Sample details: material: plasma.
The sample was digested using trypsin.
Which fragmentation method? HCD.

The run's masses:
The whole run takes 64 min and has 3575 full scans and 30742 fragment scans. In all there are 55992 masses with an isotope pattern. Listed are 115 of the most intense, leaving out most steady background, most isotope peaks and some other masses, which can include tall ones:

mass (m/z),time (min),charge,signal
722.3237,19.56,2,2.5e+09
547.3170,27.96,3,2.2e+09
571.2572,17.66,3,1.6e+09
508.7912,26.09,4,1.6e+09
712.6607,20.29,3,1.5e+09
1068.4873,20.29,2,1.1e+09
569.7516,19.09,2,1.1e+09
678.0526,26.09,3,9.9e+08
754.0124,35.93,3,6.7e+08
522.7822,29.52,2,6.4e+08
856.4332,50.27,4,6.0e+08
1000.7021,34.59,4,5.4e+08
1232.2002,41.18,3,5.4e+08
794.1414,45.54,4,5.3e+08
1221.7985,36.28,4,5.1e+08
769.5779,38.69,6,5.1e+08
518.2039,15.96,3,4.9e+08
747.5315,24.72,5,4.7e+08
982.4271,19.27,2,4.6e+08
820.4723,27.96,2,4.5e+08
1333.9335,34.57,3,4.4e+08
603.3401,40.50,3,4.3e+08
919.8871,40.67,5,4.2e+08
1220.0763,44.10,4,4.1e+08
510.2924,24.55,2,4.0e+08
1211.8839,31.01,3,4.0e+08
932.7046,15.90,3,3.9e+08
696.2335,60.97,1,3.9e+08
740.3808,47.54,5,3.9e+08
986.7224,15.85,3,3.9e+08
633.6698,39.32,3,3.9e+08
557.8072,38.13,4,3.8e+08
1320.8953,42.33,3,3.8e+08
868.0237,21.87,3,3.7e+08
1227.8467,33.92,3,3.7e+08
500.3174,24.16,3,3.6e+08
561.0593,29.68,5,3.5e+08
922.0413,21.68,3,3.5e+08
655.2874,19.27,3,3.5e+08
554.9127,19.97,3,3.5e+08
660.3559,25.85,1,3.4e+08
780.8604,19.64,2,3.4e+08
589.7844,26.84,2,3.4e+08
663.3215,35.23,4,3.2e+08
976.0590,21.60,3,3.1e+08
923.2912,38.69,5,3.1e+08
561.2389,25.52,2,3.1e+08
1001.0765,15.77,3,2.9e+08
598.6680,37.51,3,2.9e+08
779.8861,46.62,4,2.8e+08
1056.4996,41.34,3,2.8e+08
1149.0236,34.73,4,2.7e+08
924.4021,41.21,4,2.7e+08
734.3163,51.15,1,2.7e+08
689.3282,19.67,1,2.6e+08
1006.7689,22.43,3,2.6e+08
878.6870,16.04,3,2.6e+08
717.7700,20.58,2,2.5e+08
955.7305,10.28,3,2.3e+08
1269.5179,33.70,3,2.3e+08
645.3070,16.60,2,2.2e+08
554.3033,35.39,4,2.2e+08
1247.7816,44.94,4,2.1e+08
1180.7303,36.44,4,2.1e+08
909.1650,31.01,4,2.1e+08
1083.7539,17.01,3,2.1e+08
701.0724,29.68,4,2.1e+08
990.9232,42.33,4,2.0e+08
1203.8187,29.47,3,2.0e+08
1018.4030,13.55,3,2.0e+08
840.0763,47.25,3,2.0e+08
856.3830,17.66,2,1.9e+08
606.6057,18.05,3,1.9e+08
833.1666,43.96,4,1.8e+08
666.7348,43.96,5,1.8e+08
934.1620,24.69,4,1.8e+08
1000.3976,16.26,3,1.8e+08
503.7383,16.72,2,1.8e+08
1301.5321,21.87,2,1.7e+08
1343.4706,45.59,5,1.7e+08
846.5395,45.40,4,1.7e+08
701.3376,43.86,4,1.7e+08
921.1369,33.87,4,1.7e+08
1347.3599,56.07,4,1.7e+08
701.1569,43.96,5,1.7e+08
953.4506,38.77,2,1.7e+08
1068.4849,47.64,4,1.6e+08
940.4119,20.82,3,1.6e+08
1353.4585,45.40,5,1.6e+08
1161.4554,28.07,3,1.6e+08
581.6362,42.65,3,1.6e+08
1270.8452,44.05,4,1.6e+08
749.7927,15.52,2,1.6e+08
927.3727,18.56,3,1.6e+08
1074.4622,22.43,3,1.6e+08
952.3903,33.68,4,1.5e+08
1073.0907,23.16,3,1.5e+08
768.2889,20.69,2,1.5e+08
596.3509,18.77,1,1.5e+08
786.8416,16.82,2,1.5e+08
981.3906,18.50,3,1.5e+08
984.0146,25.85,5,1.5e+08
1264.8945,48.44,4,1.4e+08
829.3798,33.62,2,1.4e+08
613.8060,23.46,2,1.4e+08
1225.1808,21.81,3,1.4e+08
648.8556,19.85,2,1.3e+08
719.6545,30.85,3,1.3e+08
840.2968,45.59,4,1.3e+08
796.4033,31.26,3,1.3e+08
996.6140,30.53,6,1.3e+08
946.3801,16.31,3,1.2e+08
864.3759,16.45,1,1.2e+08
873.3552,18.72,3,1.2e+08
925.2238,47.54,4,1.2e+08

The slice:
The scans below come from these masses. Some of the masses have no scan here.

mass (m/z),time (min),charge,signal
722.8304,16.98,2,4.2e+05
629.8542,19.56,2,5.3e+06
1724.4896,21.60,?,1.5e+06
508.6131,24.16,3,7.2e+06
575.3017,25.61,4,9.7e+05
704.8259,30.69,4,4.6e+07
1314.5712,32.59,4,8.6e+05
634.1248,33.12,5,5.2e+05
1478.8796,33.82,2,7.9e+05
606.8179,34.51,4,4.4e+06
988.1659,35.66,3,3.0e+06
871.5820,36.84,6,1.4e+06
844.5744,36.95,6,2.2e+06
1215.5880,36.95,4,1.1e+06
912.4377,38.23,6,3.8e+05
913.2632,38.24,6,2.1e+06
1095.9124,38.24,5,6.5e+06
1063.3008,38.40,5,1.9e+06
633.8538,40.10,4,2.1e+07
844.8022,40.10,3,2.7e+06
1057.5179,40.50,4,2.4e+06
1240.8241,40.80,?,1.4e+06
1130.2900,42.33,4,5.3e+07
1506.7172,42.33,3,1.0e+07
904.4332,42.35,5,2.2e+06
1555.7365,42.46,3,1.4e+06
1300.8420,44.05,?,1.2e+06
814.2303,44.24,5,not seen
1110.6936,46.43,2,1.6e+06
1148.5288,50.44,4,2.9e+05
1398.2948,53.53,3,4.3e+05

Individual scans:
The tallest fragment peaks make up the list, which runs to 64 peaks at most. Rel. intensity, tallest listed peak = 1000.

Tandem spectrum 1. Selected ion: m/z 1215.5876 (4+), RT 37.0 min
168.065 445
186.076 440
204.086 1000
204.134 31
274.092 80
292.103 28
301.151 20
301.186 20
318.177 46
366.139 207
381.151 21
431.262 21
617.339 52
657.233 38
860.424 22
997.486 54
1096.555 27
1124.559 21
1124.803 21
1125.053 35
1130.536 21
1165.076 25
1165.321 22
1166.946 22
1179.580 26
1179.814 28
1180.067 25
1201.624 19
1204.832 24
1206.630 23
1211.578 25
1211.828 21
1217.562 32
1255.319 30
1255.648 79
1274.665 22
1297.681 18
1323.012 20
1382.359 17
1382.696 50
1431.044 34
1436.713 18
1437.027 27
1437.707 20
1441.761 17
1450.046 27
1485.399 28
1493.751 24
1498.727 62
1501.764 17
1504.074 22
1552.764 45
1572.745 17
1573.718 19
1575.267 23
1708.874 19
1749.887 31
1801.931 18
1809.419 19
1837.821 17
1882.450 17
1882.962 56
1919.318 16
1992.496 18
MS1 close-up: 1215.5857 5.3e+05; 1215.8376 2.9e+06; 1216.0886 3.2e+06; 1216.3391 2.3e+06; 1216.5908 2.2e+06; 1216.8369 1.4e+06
Best hit: TKPREEQFNSTFRVVSVLTVVHQDWLNGK, glycosylated (about 1445 Da of glycan, composition uncertain) (strong)
Marked peaks: 204.086 HexNAc, 168.065 HexNAc-2H2O, 186.076 HexNAc-H2O, 366.139 HexHexNAc, 1255.648 Y1+Fuc+++ iso1, 1882.962 Y1+Fuc++ iso1, 997.486 y(8), 617.339 y(5), 1382.696 Y4+++ iso1, 318.177 y(3), 204.134 y(2), 1255.319 Y1+Fuc+++, 1096.555 y(9), 1206.630 Y1+++, 860.424 y(7), 431.262 y(4), 381.151 internal-HQD, 1323.012 Y2+Fuc+++, 301.151 y(3)-NH3, 1809.419 Y1++, 1801.931 b(15)-H2O, 1382.359 Y4+++, 1882.450 Y1+Fuc++

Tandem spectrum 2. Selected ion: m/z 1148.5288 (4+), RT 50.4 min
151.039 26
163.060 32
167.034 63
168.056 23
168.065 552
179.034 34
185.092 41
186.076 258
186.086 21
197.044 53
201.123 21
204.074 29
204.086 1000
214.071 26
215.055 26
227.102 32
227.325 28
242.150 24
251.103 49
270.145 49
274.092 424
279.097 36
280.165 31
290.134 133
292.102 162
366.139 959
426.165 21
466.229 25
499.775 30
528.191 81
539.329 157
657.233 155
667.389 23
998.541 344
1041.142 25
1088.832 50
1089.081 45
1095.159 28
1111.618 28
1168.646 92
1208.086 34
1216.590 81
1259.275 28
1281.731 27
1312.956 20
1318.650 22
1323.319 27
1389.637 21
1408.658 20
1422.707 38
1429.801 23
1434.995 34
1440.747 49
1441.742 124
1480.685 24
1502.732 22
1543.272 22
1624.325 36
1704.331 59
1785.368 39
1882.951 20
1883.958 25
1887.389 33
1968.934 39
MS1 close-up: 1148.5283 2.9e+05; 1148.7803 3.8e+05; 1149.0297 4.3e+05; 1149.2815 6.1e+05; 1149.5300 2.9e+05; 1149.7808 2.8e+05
Best hit: GMN(+1913.68)LTVFGGTVTAFLGIPYAQPPLGR (strong)
Marked peaks: 204.086 HexNAc, 366.139 HexHexNAc, 168.065 HexNAc-2H2O, 274.092 NeuAc-H2O, 998.541 y(9), 186.076 HexNAc-H2O, 292.102 NeuAc, 539.329 y(5), 657.233 HexHexNAcNeuAc, 1168.646 y(11), 528.191 Hex2HexNAc, 1704.331 Y4++, 1440.747 Y1++, 1785.368 Y5++, 499.775 y(9)++, 1111.618 y(10), 1281.731 y(12), 667.389 y(6), 201.123 internal-TV

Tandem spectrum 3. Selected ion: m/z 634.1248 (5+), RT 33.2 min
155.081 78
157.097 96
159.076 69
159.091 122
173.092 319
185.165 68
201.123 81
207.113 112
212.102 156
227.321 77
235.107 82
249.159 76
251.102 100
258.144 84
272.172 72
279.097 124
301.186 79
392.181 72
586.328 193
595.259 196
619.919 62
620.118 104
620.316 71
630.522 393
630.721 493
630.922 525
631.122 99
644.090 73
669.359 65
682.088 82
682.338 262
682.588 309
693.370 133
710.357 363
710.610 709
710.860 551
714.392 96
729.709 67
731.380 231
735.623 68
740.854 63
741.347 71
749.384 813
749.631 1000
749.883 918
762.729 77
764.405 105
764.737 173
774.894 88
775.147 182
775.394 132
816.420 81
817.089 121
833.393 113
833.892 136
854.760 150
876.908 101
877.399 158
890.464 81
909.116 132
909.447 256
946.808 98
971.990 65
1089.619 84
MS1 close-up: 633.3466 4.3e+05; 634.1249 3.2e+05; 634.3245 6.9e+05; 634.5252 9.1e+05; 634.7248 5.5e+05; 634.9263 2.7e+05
Best hit: ATGVLYDYVNKYHWEHTGLTLREVSSK (strong)
Marked peaks: 630.922 precursor-NH3^5 iso1, 630.721 precursor-NH3^5, 630.522 precursor-H2O^5, 173.092 b(2), 909.447 y(22)+++ iso1, 212.102 b(3)-H2O, 854.760 y(21)+++, 909.116 y(22)+++, 159.091 imm(W), 620.118 y(26)^5 iso1, 631.122 precursor-NH3^5 iso2, 946.808 y(23)+++, 1089.619 y(10), 816.420 y(20)+++, 890.464 y(15)++, 155.081 b(2)-H2O, 620.316 y(26)^5 iso2, 971.990 y(16)++, 619.919 y(26)^5

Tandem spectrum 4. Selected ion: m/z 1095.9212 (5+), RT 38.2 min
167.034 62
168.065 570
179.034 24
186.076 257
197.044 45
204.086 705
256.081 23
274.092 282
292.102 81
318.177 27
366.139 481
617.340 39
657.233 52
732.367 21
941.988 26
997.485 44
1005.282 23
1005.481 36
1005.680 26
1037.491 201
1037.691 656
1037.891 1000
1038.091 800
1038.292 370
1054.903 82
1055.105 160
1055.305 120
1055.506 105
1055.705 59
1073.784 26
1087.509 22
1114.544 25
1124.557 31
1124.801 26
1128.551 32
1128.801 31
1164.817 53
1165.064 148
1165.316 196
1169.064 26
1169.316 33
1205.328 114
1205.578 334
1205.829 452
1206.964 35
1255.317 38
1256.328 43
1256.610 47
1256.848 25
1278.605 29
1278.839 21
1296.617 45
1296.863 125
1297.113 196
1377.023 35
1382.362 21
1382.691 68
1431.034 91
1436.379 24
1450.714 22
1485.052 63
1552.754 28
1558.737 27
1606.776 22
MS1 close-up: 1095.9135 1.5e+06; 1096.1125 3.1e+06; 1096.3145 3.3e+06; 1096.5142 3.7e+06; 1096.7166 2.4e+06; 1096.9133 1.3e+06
Best hit: unassigned

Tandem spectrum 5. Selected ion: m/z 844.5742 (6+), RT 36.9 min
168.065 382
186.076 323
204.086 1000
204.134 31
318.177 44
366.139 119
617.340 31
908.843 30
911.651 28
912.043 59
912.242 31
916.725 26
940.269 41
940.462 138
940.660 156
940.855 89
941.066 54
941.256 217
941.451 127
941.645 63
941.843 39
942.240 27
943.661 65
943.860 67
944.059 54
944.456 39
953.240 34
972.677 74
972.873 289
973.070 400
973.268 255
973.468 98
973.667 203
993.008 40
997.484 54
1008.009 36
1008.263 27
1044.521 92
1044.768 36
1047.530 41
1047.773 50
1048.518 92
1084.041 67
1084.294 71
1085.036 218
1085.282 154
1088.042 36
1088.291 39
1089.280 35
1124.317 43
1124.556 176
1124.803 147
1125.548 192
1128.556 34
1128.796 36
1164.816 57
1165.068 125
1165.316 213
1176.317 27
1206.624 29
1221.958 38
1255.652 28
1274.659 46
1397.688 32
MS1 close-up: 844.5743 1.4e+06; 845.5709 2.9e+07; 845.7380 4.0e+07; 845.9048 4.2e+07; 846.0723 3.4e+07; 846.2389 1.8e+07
Best hit: unknown

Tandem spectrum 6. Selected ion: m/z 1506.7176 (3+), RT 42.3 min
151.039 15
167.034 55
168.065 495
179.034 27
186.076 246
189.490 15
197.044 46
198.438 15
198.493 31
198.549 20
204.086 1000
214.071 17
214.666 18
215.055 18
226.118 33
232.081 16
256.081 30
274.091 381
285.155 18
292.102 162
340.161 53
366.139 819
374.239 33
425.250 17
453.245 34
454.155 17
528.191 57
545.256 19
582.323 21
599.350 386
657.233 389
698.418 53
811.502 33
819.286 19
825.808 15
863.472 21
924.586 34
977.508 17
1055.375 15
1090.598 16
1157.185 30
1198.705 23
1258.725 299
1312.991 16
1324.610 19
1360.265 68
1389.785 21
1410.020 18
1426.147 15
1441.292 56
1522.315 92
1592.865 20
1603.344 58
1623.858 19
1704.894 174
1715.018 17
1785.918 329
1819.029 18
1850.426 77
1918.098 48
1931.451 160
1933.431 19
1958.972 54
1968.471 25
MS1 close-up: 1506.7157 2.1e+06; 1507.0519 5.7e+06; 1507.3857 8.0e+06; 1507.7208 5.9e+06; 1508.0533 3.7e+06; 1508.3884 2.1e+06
Best hit: VGQLQLSHN(+2204.77)LSLVILVPQNLK (strong)
Marked peaks: 204.086 HexNAc, 366.139 HexHexNAc, 168.065 HexNAc-2H2O, 657.233 HexHexNAcNeuAc, 599.350 y(5), 274.091 NeuAc-H2O, 1258.725 Y1++, 186.076 HexNAc-H2O, 292.102 NeuAc, 1522.315 Y4++, 1360.265 Y2++, 1603.344 Y5++, 528.191 Hex2HexNAc, 1441.292 Y3++, 698.418 y(6), 340.161 internal-PQN, 453.245 internal-PQNL, 924.586 y(8), 226.118 internal-PQ, 374.239 y(3), 811.502 y(7), 1157.185 Y0++, 863.472 b(8), 582.323 y(5)-NH3, 1389.785 b(13), 285.155 b(3), 1715.018 b(16), 977.508 b(9), 1090.598 b(10)

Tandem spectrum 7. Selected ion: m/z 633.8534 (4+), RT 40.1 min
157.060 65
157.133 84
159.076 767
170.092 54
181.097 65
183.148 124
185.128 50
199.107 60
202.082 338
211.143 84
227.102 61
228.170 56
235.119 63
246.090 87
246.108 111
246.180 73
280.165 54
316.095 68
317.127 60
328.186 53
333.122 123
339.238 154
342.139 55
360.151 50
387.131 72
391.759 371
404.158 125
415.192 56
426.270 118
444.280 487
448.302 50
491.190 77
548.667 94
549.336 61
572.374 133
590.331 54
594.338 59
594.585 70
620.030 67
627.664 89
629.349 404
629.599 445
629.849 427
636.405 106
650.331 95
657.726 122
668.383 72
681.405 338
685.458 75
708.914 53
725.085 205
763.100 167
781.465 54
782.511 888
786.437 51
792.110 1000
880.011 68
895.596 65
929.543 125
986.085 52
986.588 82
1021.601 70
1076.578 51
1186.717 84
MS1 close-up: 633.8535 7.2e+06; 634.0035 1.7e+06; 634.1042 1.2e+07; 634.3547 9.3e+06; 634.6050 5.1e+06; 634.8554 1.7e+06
Best hit: SASNMAIVDVKMVSGFIPLKPTVK (very strong)
Marked peaks: 792.110 y(22)+++, 782.511 y(7), 159.076 b(2), 444.280 y(4), 629.599 precursor-NH3++++, 629.849 precursor-NH3++++ iso1, 629.349 precursor-H2O++++, 391.759 y(7)++, 681.405 y(19)+++, 202.082 internal-SN, 725.085 y(20)+++, 763.100 y(21)+++, 339.238 internal-PLK, 572.374 y(5), 404.158 internal-ASNM, 929.543 y(17)++, 183.148 internal-IP-CO, 333.122 internal-SNM, 657.726 y(18)+++, 426.270 y(4)-H2O, 246.108 b(3), 636.405 internal-PLKPTV, 548.667 y(15)+++, 246.090 internal-NM, 211.143 internal-IP, 157.133 internal-AI-CO, 1186.717 y(11), 986.588 y(18)++ iso1, 491.190 b(5), 685.458 y(6), 246.180 y(2), 594.585 y(22)++++ iso1, 1021.601 y(19)++, 880.011 y(16)++, 620.030 y(17)+++, 895.596 y(8), 181.097 internal-PT-H2O, 317.127 internal-NMA, 199.107 internal-PT, 594.338 y(22)++++, 228.170 y(2)-H2O, 342.139 b(4)-H2O, 328.186 internal-IVD, 708.914 y(13)++, 986.085 y(18)++, 360.151 b(4), 185.128 internal-AI, 448.302 y(8)++

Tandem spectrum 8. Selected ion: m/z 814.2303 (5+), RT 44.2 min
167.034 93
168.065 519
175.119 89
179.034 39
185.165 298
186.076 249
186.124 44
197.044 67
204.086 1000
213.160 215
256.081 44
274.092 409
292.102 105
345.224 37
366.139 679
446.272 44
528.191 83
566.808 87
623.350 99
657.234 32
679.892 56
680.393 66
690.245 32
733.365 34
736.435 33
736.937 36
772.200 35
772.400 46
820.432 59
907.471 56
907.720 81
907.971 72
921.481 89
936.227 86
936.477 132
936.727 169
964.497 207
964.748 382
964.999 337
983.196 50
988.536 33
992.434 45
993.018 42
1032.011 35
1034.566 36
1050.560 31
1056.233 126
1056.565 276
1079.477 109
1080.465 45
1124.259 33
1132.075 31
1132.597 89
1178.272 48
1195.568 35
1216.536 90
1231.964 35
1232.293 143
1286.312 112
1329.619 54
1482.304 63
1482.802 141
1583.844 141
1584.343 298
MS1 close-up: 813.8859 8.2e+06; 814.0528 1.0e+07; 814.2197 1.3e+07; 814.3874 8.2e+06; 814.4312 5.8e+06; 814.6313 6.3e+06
Best hit: VLLDGVQNPRAEDLVGKSLYVSATVILHSGSDMVQAER (weak)
Marked peaks: 185.165 a(2), 213.160 b(2), 1079.477 y(10), 1216.536 y(11), 175.119 y(1), 1329.619 y(12), 1032.011 y(19)++, 733.365 y(6), 1132.075 y(21)++

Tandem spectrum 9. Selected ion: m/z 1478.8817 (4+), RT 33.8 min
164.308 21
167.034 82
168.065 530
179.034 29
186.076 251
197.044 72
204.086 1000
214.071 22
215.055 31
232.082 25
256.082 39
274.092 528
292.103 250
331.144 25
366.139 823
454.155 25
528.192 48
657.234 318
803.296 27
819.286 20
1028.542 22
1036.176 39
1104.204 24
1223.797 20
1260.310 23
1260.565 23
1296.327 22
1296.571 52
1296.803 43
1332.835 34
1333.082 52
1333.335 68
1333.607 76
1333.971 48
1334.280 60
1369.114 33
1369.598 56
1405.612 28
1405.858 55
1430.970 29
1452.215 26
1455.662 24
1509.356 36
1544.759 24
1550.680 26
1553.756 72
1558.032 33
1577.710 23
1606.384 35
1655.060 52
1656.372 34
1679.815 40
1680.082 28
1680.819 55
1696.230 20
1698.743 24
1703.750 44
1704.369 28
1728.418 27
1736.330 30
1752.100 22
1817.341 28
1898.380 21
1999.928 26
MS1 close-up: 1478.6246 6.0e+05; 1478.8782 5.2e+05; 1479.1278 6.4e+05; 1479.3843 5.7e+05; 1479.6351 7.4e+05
Best hit: not identified

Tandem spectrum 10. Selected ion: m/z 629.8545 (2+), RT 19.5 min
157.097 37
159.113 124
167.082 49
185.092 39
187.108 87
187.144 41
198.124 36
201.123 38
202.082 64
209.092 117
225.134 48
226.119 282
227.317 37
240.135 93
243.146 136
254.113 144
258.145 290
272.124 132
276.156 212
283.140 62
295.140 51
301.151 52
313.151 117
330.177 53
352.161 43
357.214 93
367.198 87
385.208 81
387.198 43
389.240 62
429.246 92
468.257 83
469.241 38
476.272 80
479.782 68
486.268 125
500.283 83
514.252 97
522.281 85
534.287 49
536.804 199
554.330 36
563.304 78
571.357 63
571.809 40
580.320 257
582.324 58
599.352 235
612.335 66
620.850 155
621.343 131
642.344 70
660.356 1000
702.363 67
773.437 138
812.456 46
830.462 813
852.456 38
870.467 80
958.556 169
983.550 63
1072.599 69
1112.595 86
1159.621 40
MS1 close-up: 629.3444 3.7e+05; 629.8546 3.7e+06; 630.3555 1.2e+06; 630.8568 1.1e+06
Best hit: VSNKGLPSSIEK (very strong)
Marked peaks: 660.356 y(6), 830.462 y(8), 258.145 y(2)-H2O, 580.320 y(11)++, 599.352 b(6), 276.156 y(2), 536.804 y(10)++, 958.556 y(9), 620.850 precursor-H2O++, 254.113 internal-PSS-H2O, 773.437 y(7), 243.146 internal-NK, 272.124 internal-PSS, 621.343 precursor-NH3++, 486.268 b(5), 159.113 a(2), 514.252 internal-PSSIE, 429.246 b(4), 187.108 b(2), 1112.595 b(11), 468.257 b(5)-H2O, 385.208 internal-LPSS, 870.467 b(9), 476.272 y(4), 563.304 y(5), 642.344 y(6)-H2O, 1072.599 y(10), 479.782 y(9)++, 202.082 internal-SN, 571.357 a(6), 983.550 b(10), 389.240 y(3), 283.140 b(3)-H2O, 582.324 b(6)-NH3, 330.177 internal-SNK, 301.151 b(3), 167.082 internal-PS-H2O, 812.456 y(8)-H2O, 387.198 internal-SNKG, 571.809 y(11)-NH3++, 1159.621 y(11), 185.092 internal-PS, 469.241 b(5)-NH3, 852.456 b(9)-H2O, 201.123 internal-SI, 157.097 internal-PS-CO

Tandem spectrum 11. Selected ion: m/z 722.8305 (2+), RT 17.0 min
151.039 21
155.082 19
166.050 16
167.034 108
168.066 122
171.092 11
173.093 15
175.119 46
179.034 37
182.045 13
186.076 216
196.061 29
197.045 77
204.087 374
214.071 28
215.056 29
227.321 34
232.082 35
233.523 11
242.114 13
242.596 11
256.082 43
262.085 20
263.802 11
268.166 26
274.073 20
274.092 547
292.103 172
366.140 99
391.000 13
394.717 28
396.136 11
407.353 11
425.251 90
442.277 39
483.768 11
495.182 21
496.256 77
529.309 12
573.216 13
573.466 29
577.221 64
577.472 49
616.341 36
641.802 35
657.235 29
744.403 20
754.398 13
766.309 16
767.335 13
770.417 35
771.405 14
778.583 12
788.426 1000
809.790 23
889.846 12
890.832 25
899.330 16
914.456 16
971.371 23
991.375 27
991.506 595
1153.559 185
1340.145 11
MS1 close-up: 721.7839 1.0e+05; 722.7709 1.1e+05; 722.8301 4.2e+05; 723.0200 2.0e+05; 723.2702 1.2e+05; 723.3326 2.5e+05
Best hit: ATSSPGLR and O-linked sugar of composition HexNAc1Hex1NeuAc1 (+656.228 Da), position not fixed by the fragments (strong)
Marked peaks: 788.426 Y0, 991.506 Y1, 274.092 NeuAc-H2O, 204.087 HexNAc, 186.076 HexNAc-H2O, 292.103 NeuAc, 168.066 HexNAc-2H2O, 366.140 HexHexNAc, 425.251 y(4)-NH3, 496.256 Y1++, 175.119 y(1), 442.277 y(4), 616.341 y(6), 657.235 HexHexNAcNeuAc, 394.717 Y0++, 268.166 internal-PGL, 155.082 b(2)-H2O, 173.093 b(2), 242.114 b(3)-H2O, 529.309 y(5)

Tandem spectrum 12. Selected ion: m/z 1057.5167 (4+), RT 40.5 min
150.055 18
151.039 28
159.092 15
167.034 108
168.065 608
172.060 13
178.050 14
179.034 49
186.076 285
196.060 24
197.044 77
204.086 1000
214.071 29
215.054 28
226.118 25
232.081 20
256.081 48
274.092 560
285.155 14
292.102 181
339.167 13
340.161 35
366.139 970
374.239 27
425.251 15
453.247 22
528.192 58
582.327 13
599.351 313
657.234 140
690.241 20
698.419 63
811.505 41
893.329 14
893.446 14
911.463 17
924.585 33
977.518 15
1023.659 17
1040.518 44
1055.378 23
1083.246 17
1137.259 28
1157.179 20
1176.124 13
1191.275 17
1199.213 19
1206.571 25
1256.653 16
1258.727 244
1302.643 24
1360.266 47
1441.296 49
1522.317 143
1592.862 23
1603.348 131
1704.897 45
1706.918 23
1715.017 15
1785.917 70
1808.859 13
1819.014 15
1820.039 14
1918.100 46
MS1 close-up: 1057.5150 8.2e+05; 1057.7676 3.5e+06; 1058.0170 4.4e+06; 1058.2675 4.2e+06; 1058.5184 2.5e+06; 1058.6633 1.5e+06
Best hit: VGQLQLSHN(+1913.68)LSLVILVPQNLK (strong)
Marked peaks: 204.086 HexNAc, 366.139 HexHexNAc, 168.065 HexNAc-2H2O, 274.092 NeuAc-H2O, 599.351 y(5), 186.076 HexNAc-H2O, 1258.727 Y1++, 292.102 NeuAc, 1522.317 Y4++, 657.234 HexHexNAcNeuAc, 1603.348 Y5++, 698.419 y(6), 528.192 Hex2HexNAc, 1441.296 Y3++, 1360.266 Y2++, 811.505 y(7), 340.161 internal-PQN, 924.585 y(8), 374.239 y(3), 226.118 internal-PQ, 453.247 internal-PQNL, 1157.179 Y0++, 1023.659 y(9), 1715.017 b(16), 977.518 b(9), 285.155 b(3), 582.327 y(5)-NH3

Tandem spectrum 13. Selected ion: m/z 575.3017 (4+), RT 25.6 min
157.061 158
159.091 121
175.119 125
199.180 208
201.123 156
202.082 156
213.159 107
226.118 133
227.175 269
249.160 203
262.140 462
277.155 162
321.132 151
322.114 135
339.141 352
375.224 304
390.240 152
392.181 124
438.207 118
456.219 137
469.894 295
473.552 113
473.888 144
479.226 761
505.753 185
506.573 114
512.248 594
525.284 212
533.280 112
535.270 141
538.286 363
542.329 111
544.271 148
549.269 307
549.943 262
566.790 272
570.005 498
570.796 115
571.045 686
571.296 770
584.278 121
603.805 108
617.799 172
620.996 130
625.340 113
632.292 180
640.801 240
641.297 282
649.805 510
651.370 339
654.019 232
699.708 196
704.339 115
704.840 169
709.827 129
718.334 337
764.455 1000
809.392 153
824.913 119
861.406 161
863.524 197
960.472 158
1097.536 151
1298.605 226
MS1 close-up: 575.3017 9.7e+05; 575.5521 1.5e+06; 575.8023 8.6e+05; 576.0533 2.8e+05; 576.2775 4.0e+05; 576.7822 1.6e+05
Best hit: SNHVSRTEVSSNHVLIYLDK (very strong)
Marked peaks: 764.455 y(6), 571.296 precursor-NH3++++ iso1, 479.226 b(13)+++, 571.045 precursor-NH3++++, 512.248 b(14)+++, 649.805 b(12)++, 262.140 y(2), 538.286 y(4), 339.141 b(3), 651.370 y(5), 718.334 b(13)++, 549.269 b(10)++, 375.224 y(3), 641.297 b(12)-NH3++, 227.175 internal-LI, 549.943 b(15)+++, 640.801 b(12)-H2O++, 654.019 y(17)+++, 1298.605 b(12), 199.180 internal-LI-CO, 249.160 internal-IY-CO, 863.524 y(7), 699.708 y(18)+++, 505.753 b(9)++, 277.155 internal-IY, 202.082 b(2), 390.240 internal-LIY, 321.132 b(3)-H2O, 1097.536 b(10), 456.219 b(8)++, 322.114 b(3)-NH3, 620.996 y(16)+++, 709.827 b(13)-NH3++, 392.181 internal-YLD, 584.278 b(11)-NH3++, 438.207 b(4), 570.796 precursor-H2O++++, 213.159 internal-VL

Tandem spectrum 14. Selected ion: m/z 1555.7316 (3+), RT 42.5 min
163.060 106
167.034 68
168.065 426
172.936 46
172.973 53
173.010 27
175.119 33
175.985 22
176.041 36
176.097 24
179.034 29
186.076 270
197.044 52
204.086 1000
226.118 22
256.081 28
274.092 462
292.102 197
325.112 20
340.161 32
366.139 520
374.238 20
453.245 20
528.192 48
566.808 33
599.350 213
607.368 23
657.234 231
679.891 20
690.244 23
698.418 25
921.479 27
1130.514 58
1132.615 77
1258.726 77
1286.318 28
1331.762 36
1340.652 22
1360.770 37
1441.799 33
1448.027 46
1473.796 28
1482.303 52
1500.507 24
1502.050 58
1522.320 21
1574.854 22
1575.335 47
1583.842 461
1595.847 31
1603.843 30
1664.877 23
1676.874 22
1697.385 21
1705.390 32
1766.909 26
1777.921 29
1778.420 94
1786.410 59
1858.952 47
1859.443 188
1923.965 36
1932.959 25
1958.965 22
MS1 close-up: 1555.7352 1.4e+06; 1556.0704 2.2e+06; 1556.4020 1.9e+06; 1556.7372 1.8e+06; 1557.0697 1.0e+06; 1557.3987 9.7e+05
Best hit: unidentified

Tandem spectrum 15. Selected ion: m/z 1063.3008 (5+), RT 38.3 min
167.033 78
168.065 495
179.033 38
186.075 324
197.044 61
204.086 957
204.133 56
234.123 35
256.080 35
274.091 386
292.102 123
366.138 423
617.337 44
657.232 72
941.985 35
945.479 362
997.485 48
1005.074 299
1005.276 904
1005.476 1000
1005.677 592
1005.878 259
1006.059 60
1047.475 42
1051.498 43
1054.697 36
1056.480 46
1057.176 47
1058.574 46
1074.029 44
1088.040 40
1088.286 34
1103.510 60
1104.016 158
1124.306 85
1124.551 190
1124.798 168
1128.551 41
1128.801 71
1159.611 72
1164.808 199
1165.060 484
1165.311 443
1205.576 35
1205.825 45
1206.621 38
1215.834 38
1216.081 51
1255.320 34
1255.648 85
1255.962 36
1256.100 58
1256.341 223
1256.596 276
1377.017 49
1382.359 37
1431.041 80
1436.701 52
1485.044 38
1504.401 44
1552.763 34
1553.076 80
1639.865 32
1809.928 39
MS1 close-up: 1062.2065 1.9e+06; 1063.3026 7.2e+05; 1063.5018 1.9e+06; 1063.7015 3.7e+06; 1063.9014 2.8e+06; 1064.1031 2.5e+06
Best hit: not identified

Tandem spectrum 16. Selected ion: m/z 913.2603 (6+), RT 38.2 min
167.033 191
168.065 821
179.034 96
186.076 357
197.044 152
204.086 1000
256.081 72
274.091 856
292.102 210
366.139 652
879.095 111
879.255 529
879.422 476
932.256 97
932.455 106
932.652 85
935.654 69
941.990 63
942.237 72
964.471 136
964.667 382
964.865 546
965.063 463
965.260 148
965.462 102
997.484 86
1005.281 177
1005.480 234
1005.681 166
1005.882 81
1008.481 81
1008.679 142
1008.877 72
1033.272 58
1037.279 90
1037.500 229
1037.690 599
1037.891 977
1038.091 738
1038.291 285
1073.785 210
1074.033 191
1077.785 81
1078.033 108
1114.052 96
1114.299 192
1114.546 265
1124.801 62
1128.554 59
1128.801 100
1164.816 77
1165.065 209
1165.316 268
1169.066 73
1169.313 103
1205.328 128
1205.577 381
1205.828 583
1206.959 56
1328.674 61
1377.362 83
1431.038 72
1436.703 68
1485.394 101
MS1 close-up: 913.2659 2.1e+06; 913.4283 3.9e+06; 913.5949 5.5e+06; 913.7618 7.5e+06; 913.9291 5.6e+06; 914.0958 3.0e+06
Best hit: unassigned

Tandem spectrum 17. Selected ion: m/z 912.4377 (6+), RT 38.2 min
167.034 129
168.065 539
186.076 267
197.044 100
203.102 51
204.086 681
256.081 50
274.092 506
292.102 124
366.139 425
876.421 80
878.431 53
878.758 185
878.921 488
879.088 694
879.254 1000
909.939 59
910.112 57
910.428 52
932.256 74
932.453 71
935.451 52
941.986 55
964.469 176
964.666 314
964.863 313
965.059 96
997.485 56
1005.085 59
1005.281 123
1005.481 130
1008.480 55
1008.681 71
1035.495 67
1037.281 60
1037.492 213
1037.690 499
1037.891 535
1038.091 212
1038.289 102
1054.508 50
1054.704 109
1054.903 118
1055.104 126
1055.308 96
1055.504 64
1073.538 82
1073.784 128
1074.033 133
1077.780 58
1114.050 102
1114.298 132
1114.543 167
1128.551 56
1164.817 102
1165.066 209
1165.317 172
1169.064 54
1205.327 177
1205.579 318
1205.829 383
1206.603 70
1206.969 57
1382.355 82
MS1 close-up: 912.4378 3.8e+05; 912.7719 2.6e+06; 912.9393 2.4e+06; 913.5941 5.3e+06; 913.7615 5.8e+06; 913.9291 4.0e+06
Best hit: no reliable match

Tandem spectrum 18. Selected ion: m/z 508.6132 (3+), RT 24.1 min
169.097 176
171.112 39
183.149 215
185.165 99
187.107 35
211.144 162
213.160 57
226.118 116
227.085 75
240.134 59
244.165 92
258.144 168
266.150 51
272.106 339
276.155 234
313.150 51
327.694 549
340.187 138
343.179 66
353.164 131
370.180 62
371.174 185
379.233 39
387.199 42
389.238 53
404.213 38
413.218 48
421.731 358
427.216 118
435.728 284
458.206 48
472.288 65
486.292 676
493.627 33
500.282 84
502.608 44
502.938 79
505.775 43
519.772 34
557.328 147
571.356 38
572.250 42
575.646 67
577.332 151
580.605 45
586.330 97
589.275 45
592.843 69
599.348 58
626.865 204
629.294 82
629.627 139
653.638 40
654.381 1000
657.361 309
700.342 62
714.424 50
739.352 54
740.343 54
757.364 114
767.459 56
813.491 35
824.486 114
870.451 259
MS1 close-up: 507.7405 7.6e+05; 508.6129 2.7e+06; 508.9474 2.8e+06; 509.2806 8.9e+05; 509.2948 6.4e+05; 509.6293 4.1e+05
Best hit: C(+39.99)KVSNKGLPAPIEK (moderate)
Marked peaks: 654.381 y(6), 486.292 y(4), 327.694 y(6)++, 272.106 b(2), 435.728 b(8)++, 870.451 b(8), 276.155 y(2), 183.149 internal-LP-CO, 626.865 y(12)++, 371.174 b(3), 169.097 internal-PA, 258.144 y(2)-H2O, 211.144 internal-LP, 577.332 y(11)++, 557.328 y(5), 340.187 internal-PIE, 353.164 b(3)-H2O, 427.216 b(8)-NH3++, 824.486 y(8), 757.364 b(7), 502.938 precursor-NH3+++, 343.179 a(3), 700.342 b(6), 370.180 b(7)-H2O++, 767.459 y(7), 739.352 b(7)-H2O, 740.343 b(7)-NH3, 389.238 y(3), 266.150 internal-PAP, 458.206 b(4), 502.608 precursor-H2O+++, 387.199 internal-SNKG, 572.250 b(5), 379.233 internal-LPAP, 171.112 internal-GL, 187.107 internal-VS, 519.772 b(10)++

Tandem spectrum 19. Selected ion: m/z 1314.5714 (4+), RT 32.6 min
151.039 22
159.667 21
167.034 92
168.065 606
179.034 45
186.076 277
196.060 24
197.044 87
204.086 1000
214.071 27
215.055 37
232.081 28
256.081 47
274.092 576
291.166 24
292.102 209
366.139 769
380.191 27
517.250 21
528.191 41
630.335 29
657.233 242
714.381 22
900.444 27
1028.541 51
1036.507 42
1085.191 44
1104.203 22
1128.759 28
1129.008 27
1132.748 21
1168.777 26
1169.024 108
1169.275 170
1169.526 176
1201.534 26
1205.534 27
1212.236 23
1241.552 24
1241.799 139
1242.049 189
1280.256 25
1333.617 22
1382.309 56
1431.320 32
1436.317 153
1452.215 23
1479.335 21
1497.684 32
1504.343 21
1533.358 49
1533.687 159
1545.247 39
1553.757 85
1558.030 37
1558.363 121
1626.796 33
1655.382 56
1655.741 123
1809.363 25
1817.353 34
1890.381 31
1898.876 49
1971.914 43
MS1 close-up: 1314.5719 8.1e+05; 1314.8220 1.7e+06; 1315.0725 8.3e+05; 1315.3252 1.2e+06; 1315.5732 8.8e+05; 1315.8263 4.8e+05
Best hit: ELHHLQEQN(+2350.83)VSNAFLDKGEFYIGSK as its M+1 isotope (strong)
Marked peaks: 204.086 HexNAc, 366.139 HexHexNAc, 168.065 HexNAc-2H2O, 274.092 NeuAc-H2O, 186.076 HexNAc-H2O, 657.233 HexHexNAcNeuAc, 292.102 NeuAc, 1553.757 Y1++, 1028.541 y(9), 528.191 Hex2HexNAc, 1817.353 Y4++, 1626.796 Y1+Fuc++, 630.335 b(5), 380.191 b(3), 900.444 y(8), 291.166 y(3), 1452.215 Y0++, 714.381 y(6), 517.250 b(4)

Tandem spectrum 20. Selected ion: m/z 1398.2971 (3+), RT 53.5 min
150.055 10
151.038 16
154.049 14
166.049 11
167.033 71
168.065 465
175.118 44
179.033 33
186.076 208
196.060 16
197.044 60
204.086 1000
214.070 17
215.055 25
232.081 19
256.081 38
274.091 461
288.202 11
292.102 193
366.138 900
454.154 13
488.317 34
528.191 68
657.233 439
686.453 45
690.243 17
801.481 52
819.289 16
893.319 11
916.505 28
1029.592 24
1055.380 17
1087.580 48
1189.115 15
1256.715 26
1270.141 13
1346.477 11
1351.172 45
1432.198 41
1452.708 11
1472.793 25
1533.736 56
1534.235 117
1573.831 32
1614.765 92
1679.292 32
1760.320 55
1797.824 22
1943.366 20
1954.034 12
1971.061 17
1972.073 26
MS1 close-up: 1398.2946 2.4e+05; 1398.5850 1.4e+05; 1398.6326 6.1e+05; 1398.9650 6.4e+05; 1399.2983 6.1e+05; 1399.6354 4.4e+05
Best hit: AVNITSENLIDDVVSLIR, glycosylated (about 2222 Da of glycan, composition uncertain) (strong)
Marked peaks: 204.086 HexNAc, 366.138 HexHexNAc, 168.065 HexNAc-2H2O, 274.091 NeuAc-H2O, 657.233 HexHexNAcNeuAc, 186.076 HexNAc-H2O, 292.102 NeuAc, 528.191 Hex2HexNAc, 801.481 y(7), 1087.580 Y1++, 686.453 y(6), 1351.172 Y4++, 175.118 y(1), 1432.198 Y5++, 488.317 y(4), 1573.831 y(14), 916.505 y(8), 1256.715 y(11), 1972.073 Y0 iso1, 1472.793 y(13), 1029.592 y(9), 1971.061 Y0, 1189.115 Y2++, 1270.141 Y3++, 288.202 y(2)

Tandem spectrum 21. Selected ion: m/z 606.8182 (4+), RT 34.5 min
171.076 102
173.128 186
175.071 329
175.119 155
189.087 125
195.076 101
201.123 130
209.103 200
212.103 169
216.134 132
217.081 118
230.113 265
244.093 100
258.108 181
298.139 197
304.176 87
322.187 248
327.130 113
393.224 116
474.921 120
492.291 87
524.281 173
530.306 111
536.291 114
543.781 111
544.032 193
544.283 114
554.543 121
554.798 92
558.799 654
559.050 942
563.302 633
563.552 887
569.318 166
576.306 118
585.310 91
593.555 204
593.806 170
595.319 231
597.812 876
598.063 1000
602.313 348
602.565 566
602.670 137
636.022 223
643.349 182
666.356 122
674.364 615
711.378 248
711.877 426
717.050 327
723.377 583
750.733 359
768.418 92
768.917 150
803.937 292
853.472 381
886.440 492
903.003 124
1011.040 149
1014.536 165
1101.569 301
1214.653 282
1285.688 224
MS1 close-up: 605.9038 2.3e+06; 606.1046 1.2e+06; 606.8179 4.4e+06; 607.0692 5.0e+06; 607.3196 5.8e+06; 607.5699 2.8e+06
Best hit: SSTQDTVVALHALSKYGAATFTR (very strong)
Marked peaks: 563.552 y(21)++++ iso1, 563.302 y(21)++++, 674.364 y(19)+++, 723.377 y(7), 602.565 precursor-NH3++++, 886.440 y(8), 711.877 y(13)++, 853.472 y(16)++, 602.313 precursor-H2O++++, 175.071 b(2), 717.050 y(20)+++, 1101.569 y(10), 803.937 y(15)++, 1214.653 y(11), 230.113 internal-TQ, 322.187 internal-ALH, 595.319 y(5), 1285.688 y(12), 636.022 y(18)+++, 209.103 internal-HA, 173.128 internal-TV-CO, 643.349 y(12)++, 258.108 b(3)-H2O, 524.281 y(4), 212.103 internal-TQ-H2O, 569.318 y(16)+++, 1014.536 y(9), 175.119 y(1), 768.917 y(14)++ iso1, 1011.040 y(19)++, 216.134 internal-SK, 201.123 internal-TV, 189.087 internal-ST, 903.003 y(17)++, 666.356 y(6), 474.921 y(13)+++, 217.081 internal-DT, 393.224 internal-ALHA, 536.291 y(15)+++, 171.076 internal-ST-H2O, 244.093 internal-QD, 768.418 y(14)++

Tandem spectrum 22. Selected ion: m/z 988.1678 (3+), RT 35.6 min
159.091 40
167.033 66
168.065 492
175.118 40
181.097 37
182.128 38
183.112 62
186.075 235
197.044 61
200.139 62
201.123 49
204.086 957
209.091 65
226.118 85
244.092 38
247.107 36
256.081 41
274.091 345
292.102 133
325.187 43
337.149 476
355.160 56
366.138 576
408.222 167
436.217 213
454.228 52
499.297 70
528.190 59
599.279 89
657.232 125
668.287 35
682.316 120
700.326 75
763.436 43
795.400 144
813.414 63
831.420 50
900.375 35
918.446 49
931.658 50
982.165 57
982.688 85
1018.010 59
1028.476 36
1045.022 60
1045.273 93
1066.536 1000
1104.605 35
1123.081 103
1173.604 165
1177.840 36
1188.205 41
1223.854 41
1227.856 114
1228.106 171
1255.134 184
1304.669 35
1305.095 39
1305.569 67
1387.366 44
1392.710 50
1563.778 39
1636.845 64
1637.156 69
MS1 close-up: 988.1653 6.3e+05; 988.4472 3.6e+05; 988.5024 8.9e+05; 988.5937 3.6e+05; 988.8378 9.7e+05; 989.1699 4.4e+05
Best hit: EPQVYTLPPSQEEMTKNQVSLTCLVK (strong)
Marked peaks: 1066.536 y(19)++, 337.149 b(3)-H2O, 436.217 b(4)-H2O, 1255.134 y(22)++, 1173.604 y(21)++, 1123.081 y(20)++, 599.279 b(5)-H2O, 700.326 b(6)-H2O, 209.091 b(2)-H2O, 813.414 b(7)-H2O, 1018.010 y(18)++, 982.165 precursor-H2O+++, 355.160 b(3), 454.228 b(4), 831.420 b(7), 763.436 y(7), 325.187 internal-PQV, 668.287 internal-PPSQEE, 1304.669 y(23)++, 1104.605 y(10)

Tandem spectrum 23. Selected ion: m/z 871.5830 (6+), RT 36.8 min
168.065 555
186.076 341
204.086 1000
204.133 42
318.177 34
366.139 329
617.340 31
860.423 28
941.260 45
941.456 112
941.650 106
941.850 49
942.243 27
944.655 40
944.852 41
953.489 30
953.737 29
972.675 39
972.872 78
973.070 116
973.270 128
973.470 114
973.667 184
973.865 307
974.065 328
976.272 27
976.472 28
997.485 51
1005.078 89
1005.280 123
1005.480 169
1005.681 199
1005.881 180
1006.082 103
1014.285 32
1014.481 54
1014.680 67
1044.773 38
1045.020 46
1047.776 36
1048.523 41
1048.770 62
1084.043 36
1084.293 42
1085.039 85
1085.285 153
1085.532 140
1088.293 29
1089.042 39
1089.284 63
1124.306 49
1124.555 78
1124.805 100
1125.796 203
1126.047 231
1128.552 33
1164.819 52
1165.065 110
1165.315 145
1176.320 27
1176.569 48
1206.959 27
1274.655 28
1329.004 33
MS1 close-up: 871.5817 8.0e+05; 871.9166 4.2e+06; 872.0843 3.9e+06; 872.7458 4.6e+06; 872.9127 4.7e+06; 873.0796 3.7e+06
Best hit: unknown

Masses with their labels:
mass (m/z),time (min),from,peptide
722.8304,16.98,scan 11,"ATSSPGLR, carrying O-linked sugar of composition HexNAc1Hex1NeuAc1 (+656.228 Da) at an undetermined site"
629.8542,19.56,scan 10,VSNKGLPSSIEK
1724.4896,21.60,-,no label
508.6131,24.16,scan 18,C(+39.99)KVSNKGLPAPIEK (uncertain)
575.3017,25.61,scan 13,SNHVSRTEVSSNHVLIYLDK
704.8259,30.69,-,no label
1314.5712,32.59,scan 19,ELHHLQEQN(+2350.83)VSNAFLDKGEFYIGSK as its M+1 isotope
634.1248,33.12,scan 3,ATGVLYDYVNKYHWEHTGLTLREVSSK
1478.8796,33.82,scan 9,no label
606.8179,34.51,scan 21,SSTQDTVVALHALSKYGAATFTR
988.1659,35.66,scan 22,EPQVYTLPPSQEEMTKNQVSLTCLVK
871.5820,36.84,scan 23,no label
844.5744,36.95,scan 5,no label
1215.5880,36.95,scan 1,"TKPREEQFNSTFRVVSVLTVVHQDWLNGK with an N-glycan of about 1445 Da, composition not settled"
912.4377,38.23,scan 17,no label
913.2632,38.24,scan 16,no label
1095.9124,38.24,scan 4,no label
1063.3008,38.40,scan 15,no label
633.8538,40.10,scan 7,SASNMAIVDVKMVSGFIPLKPTVK
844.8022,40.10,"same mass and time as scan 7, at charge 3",SASNMAIVDVKMVSGFIPLKPTVK
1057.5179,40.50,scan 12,VGQLQLSHN(+1913.68)LSLVILVPQNLK
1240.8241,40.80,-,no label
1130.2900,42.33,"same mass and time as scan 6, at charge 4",VGQLQLSHN(+2204.77)LSLVILVPQNLK
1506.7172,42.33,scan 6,VGQLQLSHN(+2204.77)LSLVILVPQNLK
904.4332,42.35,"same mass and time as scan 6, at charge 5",VGQLQLSHN(+2204.77)LSLVILVPQNLK
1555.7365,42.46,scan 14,no label
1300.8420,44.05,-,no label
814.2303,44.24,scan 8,VLLDGVQNPRAEDLVGKSLYVSATVILHSGSDMVQAER (uncertain)
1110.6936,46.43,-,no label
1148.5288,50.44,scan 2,GMN(+1913.68)LTVFGGTVTAFLGIPYAQPPLGR
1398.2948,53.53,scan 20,"AVNITSENLIDDVVSLIR, glycosylated (about 2222 Da of glycan, composition uncertain)"